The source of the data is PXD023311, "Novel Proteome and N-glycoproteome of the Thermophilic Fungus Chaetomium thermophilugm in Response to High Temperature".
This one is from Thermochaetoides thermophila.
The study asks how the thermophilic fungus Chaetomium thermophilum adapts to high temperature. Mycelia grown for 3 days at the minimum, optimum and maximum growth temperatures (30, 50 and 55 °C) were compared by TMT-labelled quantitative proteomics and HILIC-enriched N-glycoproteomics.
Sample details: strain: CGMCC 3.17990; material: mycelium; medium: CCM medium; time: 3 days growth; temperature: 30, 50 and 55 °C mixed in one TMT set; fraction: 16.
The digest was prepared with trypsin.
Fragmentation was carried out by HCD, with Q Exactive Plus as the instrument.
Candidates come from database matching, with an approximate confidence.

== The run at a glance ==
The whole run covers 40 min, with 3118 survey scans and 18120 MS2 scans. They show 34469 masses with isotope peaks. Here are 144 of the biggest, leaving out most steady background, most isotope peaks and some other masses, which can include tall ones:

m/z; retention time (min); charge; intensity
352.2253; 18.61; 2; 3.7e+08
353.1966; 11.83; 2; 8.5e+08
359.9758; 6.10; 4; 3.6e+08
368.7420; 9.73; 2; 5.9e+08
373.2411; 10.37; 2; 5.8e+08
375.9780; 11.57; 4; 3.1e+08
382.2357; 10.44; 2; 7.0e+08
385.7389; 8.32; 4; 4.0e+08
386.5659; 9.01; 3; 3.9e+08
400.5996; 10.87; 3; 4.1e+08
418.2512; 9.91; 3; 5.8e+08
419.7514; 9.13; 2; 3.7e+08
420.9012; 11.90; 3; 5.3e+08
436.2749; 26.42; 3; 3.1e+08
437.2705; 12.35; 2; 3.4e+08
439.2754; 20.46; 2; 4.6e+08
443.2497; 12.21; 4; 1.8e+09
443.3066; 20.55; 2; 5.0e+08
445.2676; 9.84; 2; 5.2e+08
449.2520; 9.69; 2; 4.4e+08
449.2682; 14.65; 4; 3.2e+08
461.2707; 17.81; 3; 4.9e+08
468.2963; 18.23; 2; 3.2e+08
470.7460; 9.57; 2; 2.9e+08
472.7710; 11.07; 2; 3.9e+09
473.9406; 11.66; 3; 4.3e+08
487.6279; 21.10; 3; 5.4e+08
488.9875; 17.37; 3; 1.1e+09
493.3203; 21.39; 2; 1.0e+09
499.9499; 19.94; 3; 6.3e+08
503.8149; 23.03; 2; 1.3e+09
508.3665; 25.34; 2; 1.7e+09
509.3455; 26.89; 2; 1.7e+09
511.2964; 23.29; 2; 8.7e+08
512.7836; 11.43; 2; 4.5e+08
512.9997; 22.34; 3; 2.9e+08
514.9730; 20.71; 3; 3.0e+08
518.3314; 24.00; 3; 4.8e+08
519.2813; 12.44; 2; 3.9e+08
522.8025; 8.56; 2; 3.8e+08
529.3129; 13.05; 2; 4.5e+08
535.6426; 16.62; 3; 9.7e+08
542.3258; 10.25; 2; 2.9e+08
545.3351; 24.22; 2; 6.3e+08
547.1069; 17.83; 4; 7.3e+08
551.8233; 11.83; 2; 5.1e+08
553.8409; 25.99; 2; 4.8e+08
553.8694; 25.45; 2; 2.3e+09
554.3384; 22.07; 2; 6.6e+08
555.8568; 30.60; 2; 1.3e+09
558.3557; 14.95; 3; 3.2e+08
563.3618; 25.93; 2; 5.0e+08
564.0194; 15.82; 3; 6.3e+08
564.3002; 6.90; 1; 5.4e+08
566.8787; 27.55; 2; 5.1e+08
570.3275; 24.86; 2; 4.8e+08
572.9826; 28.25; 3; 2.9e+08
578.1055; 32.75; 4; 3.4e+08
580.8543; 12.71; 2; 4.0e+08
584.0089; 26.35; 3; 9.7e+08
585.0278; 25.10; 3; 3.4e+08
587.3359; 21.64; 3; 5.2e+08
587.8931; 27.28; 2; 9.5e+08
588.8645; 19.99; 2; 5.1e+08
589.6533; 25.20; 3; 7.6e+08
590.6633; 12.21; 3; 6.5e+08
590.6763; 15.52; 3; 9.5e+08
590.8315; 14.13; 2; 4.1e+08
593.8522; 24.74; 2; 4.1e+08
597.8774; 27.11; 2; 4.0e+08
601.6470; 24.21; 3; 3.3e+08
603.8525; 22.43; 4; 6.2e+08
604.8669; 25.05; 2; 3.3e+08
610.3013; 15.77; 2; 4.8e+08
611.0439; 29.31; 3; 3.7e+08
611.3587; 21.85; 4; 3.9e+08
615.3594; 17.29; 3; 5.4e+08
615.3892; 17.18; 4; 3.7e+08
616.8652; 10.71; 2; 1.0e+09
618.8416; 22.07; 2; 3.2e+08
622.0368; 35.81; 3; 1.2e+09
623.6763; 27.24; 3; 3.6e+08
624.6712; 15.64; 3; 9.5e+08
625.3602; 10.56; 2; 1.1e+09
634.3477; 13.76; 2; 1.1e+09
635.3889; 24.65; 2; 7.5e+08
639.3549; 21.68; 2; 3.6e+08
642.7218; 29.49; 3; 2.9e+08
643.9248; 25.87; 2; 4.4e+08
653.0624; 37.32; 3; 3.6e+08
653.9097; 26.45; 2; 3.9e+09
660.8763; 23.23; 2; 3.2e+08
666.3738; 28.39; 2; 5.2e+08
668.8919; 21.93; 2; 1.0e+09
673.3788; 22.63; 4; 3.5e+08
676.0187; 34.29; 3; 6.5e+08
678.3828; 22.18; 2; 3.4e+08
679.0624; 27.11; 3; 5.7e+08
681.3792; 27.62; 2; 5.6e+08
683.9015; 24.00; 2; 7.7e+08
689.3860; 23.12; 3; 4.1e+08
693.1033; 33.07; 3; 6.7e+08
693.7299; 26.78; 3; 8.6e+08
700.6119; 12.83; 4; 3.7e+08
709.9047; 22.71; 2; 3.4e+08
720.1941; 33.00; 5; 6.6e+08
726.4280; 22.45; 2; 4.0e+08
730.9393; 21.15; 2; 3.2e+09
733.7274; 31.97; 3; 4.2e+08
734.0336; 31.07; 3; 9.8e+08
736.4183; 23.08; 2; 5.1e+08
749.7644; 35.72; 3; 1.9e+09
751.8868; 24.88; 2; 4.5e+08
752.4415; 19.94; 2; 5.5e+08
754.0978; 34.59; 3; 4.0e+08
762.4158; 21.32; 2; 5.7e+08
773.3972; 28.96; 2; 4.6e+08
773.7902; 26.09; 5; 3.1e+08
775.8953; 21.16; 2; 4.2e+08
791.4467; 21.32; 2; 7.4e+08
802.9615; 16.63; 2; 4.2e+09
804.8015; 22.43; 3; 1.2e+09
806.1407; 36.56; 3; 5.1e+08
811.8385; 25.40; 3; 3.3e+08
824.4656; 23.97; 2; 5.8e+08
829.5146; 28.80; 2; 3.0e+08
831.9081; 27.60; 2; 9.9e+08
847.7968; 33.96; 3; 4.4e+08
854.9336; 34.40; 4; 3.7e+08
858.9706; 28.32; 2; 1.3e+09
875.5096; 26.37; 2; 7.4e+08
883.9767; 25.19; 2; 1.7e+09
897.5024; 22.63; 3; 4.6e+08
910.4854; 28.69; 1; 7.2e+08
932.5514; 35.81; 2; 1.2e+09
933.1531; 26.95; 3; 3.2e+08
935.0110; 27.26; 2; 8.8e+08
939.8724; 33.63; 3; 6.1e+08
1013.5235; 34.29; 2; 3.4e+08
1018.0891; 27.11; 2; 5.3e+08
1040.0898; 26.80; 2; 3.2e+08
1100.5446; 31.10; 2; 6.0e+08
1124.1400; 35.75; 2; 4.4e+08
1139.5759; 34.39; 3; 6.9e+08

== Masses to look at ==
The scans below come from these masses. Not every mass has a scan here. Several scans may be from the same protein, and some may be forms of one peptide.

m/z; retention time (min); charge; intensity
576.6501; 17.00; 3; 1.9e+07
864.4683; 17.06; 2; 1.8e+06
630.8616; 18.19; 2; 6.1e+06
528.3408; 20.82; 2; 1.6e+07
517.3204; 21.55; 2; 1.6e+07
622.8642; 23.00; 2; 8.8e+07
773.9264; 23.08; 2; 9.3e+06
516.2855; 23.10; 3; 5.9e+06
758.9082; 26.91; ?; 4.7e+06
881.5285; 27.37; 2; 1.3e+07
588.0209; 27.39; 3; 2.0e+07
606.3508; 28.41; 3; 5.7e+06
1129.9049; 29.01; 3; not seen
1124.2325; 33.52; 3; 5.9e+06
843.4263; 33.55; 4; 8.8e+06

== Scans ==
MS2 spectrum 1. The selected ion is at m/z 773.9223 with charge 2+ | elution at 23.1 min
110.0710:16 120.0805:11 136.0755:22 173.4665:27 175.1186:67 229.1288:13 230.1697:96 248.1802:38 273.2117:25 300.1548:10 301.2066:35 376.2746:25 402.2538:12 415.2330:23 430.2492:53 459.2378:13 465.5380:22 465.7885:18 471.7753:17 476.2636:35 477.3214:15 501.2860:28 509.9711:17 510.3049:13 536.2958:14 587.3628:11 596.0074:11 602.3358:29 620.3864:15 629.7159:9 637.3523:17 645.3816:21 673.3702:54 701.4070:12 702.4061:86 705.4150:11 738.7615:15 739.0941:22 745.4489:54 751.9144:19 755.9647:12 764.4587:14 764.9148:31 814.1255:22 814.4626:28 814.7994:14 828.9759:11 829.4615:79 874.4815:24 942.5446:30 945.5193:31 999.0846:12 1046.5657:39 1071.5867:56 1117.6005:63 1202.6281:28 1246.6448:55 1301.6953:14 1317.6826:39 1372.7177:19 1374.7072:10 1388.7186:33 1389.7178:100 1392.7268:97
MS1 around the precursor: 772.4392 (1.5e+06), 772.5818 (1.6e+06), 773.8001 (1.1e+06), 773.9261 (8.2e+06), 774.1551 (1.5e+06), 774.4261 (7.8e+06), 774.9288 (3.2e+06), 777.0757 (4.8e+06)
Putative IDs:
  [TMT6plex]-AEATAVGIEMVAR [99%]
Assigned peaks:
175.1186	y1
229.1288	y2-17
230.1697	cleaved tag
273.2117	a1
300.1548	internal GIE
301.2066	b1
402.2538	a2
430.2492	b2
459.2378	y4-17
476.2636	y4
501.2860	b3
602.3358	b4
673.3702	b5
764.9148	prec-18^2
829.4615	b7
874.4815	y8
942.5446	b8
945.5193	y9
1046.5657	y10
1071.5867	b9
1117.6005	y11
1202.6281	b10
1246.6448	y12
1301.6953	b11

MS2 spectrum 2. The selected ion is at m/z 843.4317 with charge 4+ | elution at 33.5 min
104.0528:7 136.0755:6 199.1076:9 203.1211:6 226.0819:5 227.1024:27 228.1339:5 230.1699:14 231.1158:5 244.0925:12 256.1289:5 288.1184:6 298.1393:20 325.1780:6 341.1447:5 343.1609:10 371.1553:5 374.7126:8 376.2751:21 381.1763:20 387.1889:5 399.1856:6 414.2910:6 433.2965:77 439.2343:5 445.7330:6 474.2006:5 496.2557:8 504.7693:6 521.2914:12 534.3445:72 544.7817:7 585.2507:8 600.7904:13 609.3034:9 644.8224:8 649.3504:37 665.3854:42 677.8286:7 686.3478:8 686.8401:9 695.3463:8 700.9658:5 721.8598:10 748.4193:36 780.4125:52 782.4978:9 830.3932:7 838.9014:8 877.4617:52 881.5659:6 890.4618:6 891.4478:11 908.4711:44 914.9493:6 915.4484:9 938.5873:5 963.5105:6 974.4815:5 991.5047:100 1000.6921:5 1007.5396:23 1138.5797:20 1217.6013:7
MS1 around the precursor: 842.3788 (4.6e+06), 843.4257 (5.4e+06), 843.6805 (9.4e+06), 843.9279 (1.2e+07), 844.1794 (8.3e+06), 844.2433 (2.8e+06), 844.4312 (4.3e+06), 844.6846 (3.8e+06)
Putative IDs:
  [TMT6plex]-YQQVENPEATADTLGISSVMVQDMTGK[TMT6plex] [90%]
Assigned peaks:
104.0528	imm. M
136.0755	imm. Y
199.1076	internal PE-28
203.1211	internal VM-28
226.0819	internal EN-18
227.1024	internal PE
228.1339	internal QV
230.1699	cleaved tag
231.1158	internal VM
244.0925	internal EN
288.1184	internal TAD
298.1393	internal PEA
341.1447	internal ENP
343.1609	internal VEN
376.2751	y1
387.1889	internal DTLG
399.1856	internal PEAT
433.2965	y2
445.7330	y6-18^2
474.2006	internal MVQD
521.2914	b2
534.3445	y3
585.2507	internal PEATAD
649.3504	b3
665.3854	y4
748.4193	b4
780.4125	y5
877.4617	b5
890.4618	y6-18
891.4478	y6-17
908.4711	y6
963.5105	a6
974.4815	b6-17
991.5047	b6
1007.5396	y7
1138.5797	y8
1217.6013	b8

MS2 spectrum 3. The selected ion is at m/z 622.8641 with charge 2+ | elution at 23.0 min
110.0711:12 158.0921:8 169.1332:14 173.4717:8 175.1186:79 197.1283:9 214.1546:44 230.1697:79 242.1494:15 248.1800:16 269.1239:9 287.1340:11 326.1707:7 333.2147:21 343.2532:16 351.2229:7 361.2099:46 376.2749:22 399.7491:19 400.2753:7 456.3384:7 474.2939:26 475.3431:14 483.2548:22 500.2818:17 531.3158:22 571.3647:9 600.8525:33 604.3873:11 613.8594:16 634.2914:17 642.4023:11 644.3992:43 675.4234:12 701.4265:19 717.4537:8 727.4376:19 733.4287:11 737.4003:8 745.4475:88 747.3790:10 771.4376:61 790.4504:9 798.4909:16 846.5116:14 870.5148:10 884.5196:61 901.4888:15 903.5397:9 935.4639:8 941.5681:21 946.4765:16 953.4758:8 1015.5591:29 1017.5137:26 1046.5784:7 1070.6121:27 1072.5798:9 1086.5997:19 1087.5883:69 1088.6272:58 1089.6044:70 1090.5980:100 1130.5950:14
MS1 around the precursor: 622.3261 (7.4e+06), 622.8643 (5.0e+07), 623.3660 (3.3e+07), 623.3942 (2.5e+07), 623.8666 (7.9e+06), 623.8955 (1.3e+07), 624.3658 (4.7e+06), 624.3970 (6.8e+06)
Putative IDs:
  [TMT6plex]-MLGLTPVER [99%]
Assigned peaks:
158.0921	y1-17
175.1186	y1
230.1697	cleaved tag
287.1340	y2-17
326.1707	internal PVE
333.2147	a1
361.2099	b1
474.2939	b2
483.2548	y4-17
500.2818	y4
531.3158	b3
613.8594	prec-18^2
644.3992	b4
717.4537	a5
727.4376	b5-18
745.4475	b5
771.4376	y7
884.5196	y8
941.5681	b7
1070.6121	b8
Probably co-isolated: [TMT6plex]-GLLEEVK[TMT6plex], charge 2, m/z 623.39; its peaks: y1 376.2749, b2 400.2753, y2 475.3431, y3 604.3873, b4 642.4023, y4 733.4287, y5 846.5116, b6 870.5148

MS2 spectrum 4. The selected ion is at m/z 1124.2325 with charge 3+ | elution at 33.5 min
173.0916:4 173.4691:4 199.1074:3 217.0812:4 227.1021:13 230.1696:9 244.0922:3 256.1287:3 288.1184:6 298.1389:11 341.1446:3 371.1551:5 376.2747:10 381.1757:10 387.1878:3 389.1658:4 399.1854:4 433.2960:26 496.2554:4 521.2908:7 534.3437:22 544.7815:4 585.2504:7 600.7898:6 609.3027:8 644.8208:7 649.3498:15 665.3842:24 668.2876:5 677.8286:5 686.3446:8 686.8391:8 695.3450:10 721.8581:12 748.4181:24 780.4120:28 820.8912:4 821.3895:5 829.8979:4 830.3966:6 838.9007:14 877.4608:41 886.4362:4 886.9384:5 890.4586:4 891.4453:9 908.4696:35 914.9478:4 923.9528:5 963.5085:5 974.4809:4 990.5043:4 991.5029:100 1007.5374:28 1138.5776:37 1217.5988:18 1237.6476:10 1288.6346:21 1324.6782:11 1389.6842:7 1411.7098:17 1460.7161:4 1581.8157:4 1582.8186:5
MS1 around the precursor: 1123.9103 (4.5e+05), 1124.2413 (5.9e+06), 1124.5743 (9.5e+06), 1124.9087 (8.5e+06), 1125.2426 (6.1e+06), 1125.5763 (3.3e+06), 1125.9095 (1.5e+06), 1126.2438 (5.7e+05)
The same neutral mass as scan 2, in a different charge state and at about the same time. Shared peaks include scan 2's y1, y2, y3, y4, y5, y6, y7 and y8.
Putative IDs:
  [TMT6plex]-YQQVENPEATADTLGISSVMVQDMTGK[TMT6plex] [99%]
Assigned peaks:
173.0916	internal AT
199.1074	internal PE-28
217.0812	internal DT
227.1021	internal PE
230.1696	cleaved tag
244.0922	internal EN
288.1184	internal TAD
298.1389	internal PEA
341.1446	internal ENP
376.2747	y1
387.1878	internal DTLG
389.1658	internal TADT
399.1854	internal PEAT
433.2960	y2
521.2908	b2
534.3437	y3
585.2504	internal PEATAD
649.3498	b3
665.3842	y4
748.4181	b4
780.4120	y5
877.4608	b5
890.4586	y6-18
891.4453	y6-17
908.4696	y6
963.5085	a6
974.4809	b6-17
990.5043	y7-17
991.5029	b6
1007.5374	y7
1138.5776	y8
1217.5988	b8
1237.6476	y9
1288.6346	b9
1324.6782	y10
1389.6842	b10
1411.7098	y11
1460.7161	b11
1581.8157	y13
1582.8186	y13 M+1

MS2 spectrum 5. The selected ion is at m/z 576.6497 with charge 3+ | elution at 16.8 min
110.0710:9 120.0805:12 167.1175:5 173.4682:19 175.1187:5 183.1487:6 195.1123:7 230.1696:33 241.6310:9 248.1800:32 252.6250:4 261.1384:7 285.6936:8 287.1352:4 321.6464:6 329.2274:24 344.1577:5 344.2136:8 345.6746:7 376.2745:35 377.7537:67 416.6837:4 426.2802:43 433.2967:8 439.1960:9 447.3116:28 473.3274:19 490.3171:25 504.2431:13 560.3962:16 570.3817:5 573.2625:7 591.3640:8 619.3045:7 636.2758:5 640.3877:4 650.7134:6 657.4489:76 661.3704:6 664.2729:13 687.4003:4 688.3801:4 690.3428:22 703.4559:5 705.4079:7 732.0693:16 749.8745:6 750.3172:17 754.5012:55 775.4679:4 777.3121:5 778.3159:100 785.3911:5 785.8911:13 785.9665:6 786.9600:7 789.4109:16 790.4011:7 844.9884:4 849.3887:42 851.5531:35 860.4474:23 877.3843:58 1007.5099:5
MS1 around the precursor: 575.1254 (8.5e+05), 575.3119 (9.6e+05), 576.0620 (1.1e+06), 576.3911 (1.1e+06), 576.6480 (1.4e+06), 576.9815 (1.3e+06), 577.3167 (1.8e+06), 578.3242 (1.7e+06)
Putative IDs:
  [TMT6plex]-NC[Carbamidomethyl]C[Carbamidomethyl]NVPPPLAK[TMT6plex] [99%]
Assigned peaks:
167.1175	internal PP-28
195.1123	internal PP
230.1696	cleaved tag
329.2274	y4^2
344.2136	b1
376.2745	y1
377.7537	y5^2
426.2802	y6^2
447.3116	y2
504.2431	b2
560.3962	y3
636.2758	a3
657.4489	y4
664.2729	b3
750.3172	a4
754.5012	y5
778.3159	b4
849.3887	a5
851.5531	y6
877.3843	b5

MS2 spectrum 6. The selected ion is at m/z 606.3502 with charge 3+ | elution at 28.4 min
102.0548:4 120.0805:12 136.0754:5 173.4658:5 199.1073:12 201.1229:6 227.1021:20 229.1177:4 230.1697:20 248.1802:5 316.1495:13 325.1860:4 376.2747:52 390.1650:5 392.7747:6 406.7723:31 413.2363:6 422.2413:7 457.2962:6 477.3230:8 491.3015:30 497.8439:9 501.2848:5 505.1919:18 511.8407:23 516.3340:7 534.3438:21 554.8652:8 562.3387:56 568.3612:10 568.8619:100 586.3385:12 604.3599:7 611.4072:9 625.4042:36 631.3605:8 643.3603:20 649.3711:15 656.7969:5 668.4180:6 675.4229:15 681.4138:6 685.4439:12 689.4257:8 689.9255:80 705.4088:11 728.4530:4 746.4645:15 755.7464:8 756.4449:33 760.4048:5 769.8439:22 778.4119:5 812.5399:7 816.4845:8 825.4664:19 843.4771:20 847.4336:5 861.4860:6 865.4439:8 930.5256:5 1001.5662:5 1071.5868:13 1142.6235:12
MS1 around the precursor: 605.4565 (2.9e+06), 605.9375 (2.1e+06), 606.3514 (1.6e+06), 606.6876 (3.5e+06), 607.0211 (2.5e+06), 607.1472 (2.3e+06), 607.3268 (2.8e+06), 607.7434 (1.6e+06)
Putative IDs:
  [TMT6plex]-QVEGLSLDALADK[TMT6plex] [99%]
Assigned peaks:
102.0548	imm. E
230.1697	cleaved tag
316.1495	internal SLD
376.2747	y1
413.2363	internal LDAL
422.2413	y6-18^2
457.2962	b2
491.3015	y2
562.3387	y3
586.3385	b3
643.3603	b4
675.4229	y4
728.4530	y5-18
746.4645	y5
756.4449	b5
825.4664	b6-18
843.4771	b6
861.4860	y6
1071.5868	b8
1142.6235	b9

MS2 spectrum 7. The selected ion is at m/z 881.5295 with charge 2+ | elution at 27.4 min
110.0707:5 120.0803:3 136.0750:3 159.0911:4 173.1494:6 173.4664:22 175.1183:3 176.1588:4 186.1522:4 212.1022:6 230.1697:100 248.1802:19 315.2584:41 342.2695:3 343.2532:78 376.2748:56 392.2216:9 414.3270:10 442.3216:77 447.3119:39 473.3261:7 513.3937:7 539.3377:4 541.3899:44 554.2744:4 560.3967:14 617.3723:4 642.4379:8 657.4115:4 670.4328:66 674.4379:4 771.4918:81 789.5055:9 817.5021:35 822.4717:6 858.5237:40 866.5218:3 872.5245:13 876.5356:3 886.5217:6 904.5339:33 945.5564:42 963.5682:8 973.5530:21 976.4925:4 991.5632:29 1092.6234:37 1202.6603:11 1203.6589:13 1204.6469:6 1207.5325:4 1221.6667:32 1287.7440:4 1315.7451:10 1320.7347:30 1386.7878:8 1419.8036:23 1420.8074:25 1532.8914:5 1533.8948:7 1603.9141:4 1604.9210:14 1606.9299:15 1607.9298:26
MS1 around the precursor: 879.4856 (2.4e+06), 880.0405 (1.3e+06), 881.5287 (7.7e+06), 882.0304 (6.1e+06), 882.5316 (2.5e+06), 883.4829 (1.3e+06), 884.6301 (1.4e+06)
Putative IDs:
  [TMT6plex]-IVVEFSSPNIAK[TMT6plex] [99%]
Assigned peaks:
120.0803	imm. F
212.1022	internal PN
230.1697	cleaved tag
315.2584	a1
343.2532	b1
376.2748	y1
414.3270	a2
442.3216	b2
447.3119	y2
513.3937	a3
541.3899	b3
560.3967	y3
642.4379	a4
657.4115	y4-17
670.4328	b4
674.4379	y4
771.4918	y5
789.5055	a5
817.5021	b5
858.5237	y6
872.5245	prec-18^2
876.5356	a6
886.5217	b6-18
904.5339	b6
945.5564	y7
963.5682	a7
973.5530	b7-18
991.5632	b7
1092.6234	y8
1202.6603	b9
1203.6589	y9-18
1204.6469	y9-17
1221.6667	y9
1287.7440	a10
1315.7451	b10
1320.7347	y10
1386.7878	b11
1419.8036	y11
1420.8074	y11 M+1

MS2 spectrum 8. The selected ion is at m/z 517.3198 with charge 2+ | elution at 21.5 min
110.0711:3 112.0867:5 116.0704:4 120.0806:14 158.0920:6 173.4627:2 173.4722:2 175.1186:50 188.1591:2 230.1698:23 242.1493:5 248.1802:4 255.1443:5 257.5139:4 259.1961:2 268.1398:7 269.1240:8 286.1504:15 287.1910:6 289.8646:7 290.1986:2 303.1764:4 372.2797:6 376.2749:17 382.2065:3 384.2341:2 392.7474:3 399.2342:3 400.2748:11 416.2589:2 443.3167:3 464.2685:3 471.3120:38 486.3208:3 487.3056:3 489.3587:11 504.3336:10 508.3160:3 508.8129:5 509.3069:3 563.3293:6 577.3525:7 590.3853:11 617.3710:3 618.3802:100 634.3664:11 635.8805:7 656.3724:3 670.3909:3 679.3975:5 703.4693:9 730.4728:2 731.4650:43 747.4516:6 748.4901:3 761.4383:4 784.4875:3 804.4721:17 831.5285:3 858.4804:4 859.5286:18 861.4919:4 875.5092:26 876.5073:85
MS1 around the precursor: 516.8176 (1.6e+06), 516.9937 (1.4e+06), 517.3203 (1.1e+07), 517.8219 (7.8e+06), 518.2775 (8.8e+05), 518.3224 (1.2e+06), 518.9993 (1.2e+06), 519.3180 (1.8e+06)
Putative IDs:
  [TMT6plex]-GLAFIQR [99%]
Assigned peaks:
112.0867	imm. R-17
120.0806	imm. F
158.0920	y1-17
175.1186	y1
230.1698	cleaved tag
242.1493	internal IQ
259.1961	a1
286.1504	y2-17
287.1910	b1
303.1764	y2
372.2797	a2
399.2342	y3-17
400.2748	b2
416.2589	y3
443.3167	a3
471.3120	b3
508.3160	prec-18^2
563.3293	y4
590.3853	a4
618.3802	b4
634.3664	y5
703.4693	a5
731.4650	b5
747.4516	y6
831.5285	a6
859.5286	b6

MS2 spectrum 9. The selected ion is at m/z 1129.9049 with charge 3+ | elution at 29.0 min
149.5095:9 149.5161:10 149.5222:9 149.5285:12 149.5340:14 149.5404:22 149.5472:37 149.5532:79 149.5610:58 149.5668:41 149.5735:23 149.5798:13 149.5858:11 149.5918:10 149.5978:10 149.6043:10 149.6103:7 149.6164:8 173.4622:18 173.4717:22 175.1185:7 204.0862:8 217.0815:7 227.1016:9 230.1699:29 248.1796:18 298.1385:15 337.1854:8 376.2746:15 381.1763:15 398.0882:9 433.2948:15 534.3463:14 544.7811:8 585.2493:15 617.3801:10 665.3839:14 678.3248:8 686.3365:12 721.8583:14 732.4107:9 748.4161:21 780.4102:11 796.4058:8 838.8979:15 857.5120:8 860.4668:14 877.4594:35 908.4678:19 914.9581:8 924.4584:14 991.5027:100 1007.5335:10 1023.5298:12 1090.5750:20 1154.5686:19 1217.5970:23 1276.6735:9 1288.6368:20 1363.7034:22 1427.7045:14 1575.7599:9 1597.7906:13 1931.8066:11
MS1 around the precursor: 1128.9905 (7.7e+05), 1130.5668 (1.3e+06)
Putative IDs:
  [TMT6plex]-YQQVENPEATADTLGISSVM[Oxidation]VQDMTGK[TMT6plex] at M+1 [98%]
Assigned peaks:
230.1699	cleaved tag
298.1385	internal PEA
376.2746	y1
433.2948	y2
534.3463	y3
585.2493	internal PEATAD
665.3839	y4
748.4161	b4
780.4102	y5
877.4594	b5
908.4678	y6
991.5027	b6
1007.5335	y7
1090.5750	y8-64
1154.5686	y8
1217.5970	b8
1276.6735	y10-64
1288.6368	b9
1363.7034	y11-64
1427.7045	y11

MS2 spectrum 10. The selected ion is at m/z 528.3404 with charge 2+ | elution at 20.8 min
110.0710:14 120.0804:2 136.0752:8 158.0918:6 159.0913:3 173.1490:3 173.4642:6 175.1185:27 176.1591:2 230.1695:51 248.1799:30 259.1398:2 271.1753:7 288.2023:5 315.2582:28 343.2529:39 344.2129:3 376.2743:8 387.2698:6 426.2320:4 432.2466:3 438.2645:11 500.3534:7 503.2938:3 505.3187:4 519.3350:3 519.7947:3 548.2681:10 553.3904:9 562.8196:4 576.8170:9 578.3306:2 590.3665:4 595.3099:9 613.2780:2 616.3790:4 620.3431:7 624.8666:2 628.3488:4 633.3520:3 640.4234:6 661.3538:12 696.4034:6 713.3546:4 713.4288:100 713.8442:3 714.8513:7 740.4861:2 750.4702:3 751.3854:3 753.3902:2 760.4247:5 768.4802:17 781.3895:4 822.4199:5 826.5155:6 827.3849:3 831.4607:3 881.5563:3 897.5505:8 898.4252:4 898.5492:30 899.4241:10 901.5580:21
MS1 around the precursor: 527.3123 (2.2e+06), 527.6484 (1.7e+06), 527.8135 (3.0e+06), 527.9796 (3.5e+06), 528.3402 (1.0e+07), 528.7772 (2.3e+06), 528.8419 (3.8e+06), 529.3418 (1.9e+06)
Putative IDs:
  [TMT6plex]-IPLSQIR [99%]
Assigned peaks:
158.0918	y1-17
175.1185	y1
230.1695	cleaved tag
271.1753	y2-17
288.2023	y2
315.2582	a1
343.2529	b1
426.2320	internal PLSQ
503.2938	y4
519.3350	prec-18^2
553.3904	b3
616.3790	y5
640.4234	b4
696.4034	y6-17
713.4288	y6
740.4861	a5
750.4702	b5-18
768.4802	b5
881.5563	b6

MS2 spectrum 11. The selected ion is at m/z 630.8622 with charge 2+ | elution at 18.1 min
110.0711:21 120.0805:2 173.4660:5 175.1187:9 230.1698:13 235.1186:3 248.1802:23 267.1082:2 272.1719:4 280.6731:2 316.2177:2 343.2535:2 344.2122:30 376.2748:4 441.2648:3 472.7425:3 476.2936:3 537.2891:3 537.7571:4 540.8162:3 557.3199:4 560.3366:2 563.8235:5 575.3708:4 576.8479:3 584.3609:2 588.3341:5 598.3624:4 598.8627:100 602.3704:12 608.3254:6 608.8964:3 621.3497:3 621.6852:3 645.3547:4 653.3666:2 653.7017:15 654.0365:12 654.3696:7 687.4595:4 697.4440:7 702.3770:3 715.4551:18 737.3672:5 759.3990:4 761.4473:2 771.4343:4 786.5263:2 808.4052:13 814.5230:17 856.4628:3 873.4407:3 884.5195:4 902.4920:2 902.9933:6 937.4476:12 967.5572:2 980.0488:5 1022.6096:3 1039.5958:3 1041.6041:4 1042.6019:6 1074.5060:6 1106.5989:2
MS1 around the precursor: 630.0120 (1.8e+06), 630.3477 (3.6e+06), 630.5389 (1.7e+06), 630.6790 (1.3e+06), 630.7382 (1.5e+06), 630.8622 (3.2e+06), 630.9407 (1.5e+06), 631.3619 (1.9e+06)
Against scan 3, this peptide measures about 16.00 Da heavier. Recurring here: that scan's y1, y7 and y8. Moved by the same mass: that scan's b5 to 761.4473.
Putative IDs:
  [TMT6plex]-M[Oxidation]LGLTPVER [90%]
Assigned peaks:
175.1187	y1
230.1698	cleaved tag
598.8627	prec-64^2
697.4440	b5-64
761.4473	b5
771.4343	y7
884.5195	y8
1022.6096	b8-64
Probably co-isolated: [TMT6plex]-ITGTLVHEAEAHQPR, charge 3, m/z 630.01; its peaks: y2 272.1719, y4 537.2891, b4 602.3704, y5 608.3254, b5 715.4551, y6 737.3672, y7 808.4052, b6 814.5230, y8 937.4476, y9 1074.5060

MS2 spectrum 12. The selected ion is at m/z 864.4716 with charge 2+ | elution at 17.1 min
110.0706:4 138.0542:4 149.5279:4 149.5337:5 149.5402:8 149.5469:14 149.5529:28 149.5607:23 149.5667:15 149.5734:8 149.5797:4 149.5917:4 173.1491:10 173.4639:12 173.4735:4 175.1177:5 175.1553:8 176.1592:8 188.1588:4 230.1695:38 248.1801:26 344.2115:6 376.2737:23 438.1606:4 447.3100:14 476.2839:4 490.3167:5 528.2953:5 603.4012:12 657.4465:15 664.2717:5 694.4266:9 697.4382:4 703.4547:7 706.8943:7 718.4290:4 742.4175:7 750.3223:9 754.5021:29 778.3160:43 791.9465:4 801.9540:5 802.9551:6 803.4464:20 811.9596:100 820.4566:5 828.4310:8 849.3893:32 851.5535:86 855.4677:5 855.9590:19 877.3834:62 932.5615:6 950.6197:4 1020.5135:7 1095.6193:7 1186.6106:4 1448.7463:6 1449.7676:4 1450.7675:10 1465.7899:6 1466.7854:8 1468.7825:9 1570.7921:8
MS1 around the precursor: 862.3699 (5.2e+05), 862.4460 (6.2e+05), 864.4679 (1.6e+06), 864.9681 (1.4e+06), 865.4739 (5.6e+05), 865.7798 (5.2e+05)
Same neutral mass as scan 5, in a different charge state and at about the same time. The peaks in common include scan 5's b3, b4, b5, y1, y2, y4, y5 and y6.
Putative IDs:
  [TMT6plex]-NC[Carbamidomethyl]C[Carbamidomethyl]NVPPPLAK[TMT6plex] [99%]
Assigned peaks:
230.1695	cleaved tag
344.2115	b1
376.2737	y1
447.3100	y2
476.2839	internal PPPLA
657.4465	y4
664.2717	b3
750.3223	a4
754.5021	y5
778.3160	b4
849.3893	a5
851.5535	y6
855.4677	prec-18^2
855.9590	prec-17^2
877.3834	b5
950.6197	y7

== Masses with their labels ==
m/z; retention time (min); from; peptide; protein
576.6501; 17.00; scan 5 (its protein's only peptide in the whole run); [TMT6plex]-NC[Carbamidomethyl]C[Carbamidomethyl]NVPPPLAK[TMT6plex]; GCS light chain (G0SD97) (rests on one peptide)
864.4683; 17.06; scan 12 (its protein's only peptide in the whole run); [TMT6plex]-NC[Carbamidomethyl]C[Carbamidomethyl]NVPPPLAK[TMT6plex]; GCS light chain (G0SD97) (rests on one peptide)
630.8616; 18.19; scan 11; [TMT6plex]-M[Oxidation]LGLTPVER; arginine--tRNA ligase (G0S8Q1)
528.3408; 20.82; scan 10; [TMT6plex]-IPLSQIR; COP9 signalosome complex subunit 3 N-terminal helical repeats domain-containing protein (G0SDH0)
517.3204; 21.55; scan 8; [TMT6plex]-GLAFIQR; COP9 signalosome complex subunit 3 N-terminal helical repeats domain-containing protein (G0SDH0)
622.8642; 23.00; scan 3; [TMT6plex]-MLGLTPVER; arginine--tRNA ligase (G0S8Q1)
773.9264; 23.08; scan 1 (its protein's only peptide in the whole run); [TMT6plex]-AEATAVGIEMVAR; Prohibitin-like protein (G0SAB8) (rests on one peptide)
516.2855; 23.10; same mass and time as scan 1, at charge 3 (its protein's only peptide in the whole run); [TMT6plex]-AEATAVGIEMVAR; Prohibitin-like protein (G0SAB8) (rests on one peptide)
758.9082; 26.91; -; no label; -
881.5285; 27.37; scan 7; [TMT6plex]-IVVEFSSPNIAK[TMT6plex]; arginine--tRNA ligase (G0S8Q1)
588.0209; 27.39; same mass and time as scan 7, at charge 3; [TMT6plex]-IVVEFSSPNIAK[TMT6plex]; arginine--tRNA ligase (G0S8Q1)
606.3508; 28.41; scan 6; [TMT6plex]-QVEGLSLDALADK[TMT6plex]; arginine--tRNA ligase (G0S8Q1)
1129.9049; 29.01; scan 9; [TMT6plex]-YQQVENPEATADTLGISSVM[Oxidation]VQDMTGK[TMT6plex] at M+1; arginine--tRNA ligase (G0S8Q1)
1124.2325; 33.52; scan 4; [TMT6plex]-YQQVENPEATADTLGISSVMVQDMTGK[TMT6plex]; arginine--tRNA ligase (G0S8Q1)
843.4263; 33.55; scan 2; [TMT6plex]-YQQVENPEATADTLGISSVMVQDMTGK[TMT6plex]; arginine--tRNA ligase (G0S8Q1)

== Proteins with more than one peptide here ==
- Scans 2, 3, 4, 6, 7, 9 and 11: 4 peptides of arginine--tRNA ligase (CTHT_0039930, G0S8Q1, Chaetomium thermophilum). These scans cover residues 13-25, 160-171, 473-499 and 630-638 of its 639 residues.
- Scans 8 and 10: 2 peptides of COP9 signalosome complex subunit 3 N-terminal helical repeats domain-containing protein (CTHT_0051750, G0SDH0, Chaetomium thermophilum). These scans cover residues 217-223 and 349-355 of its 509 residues.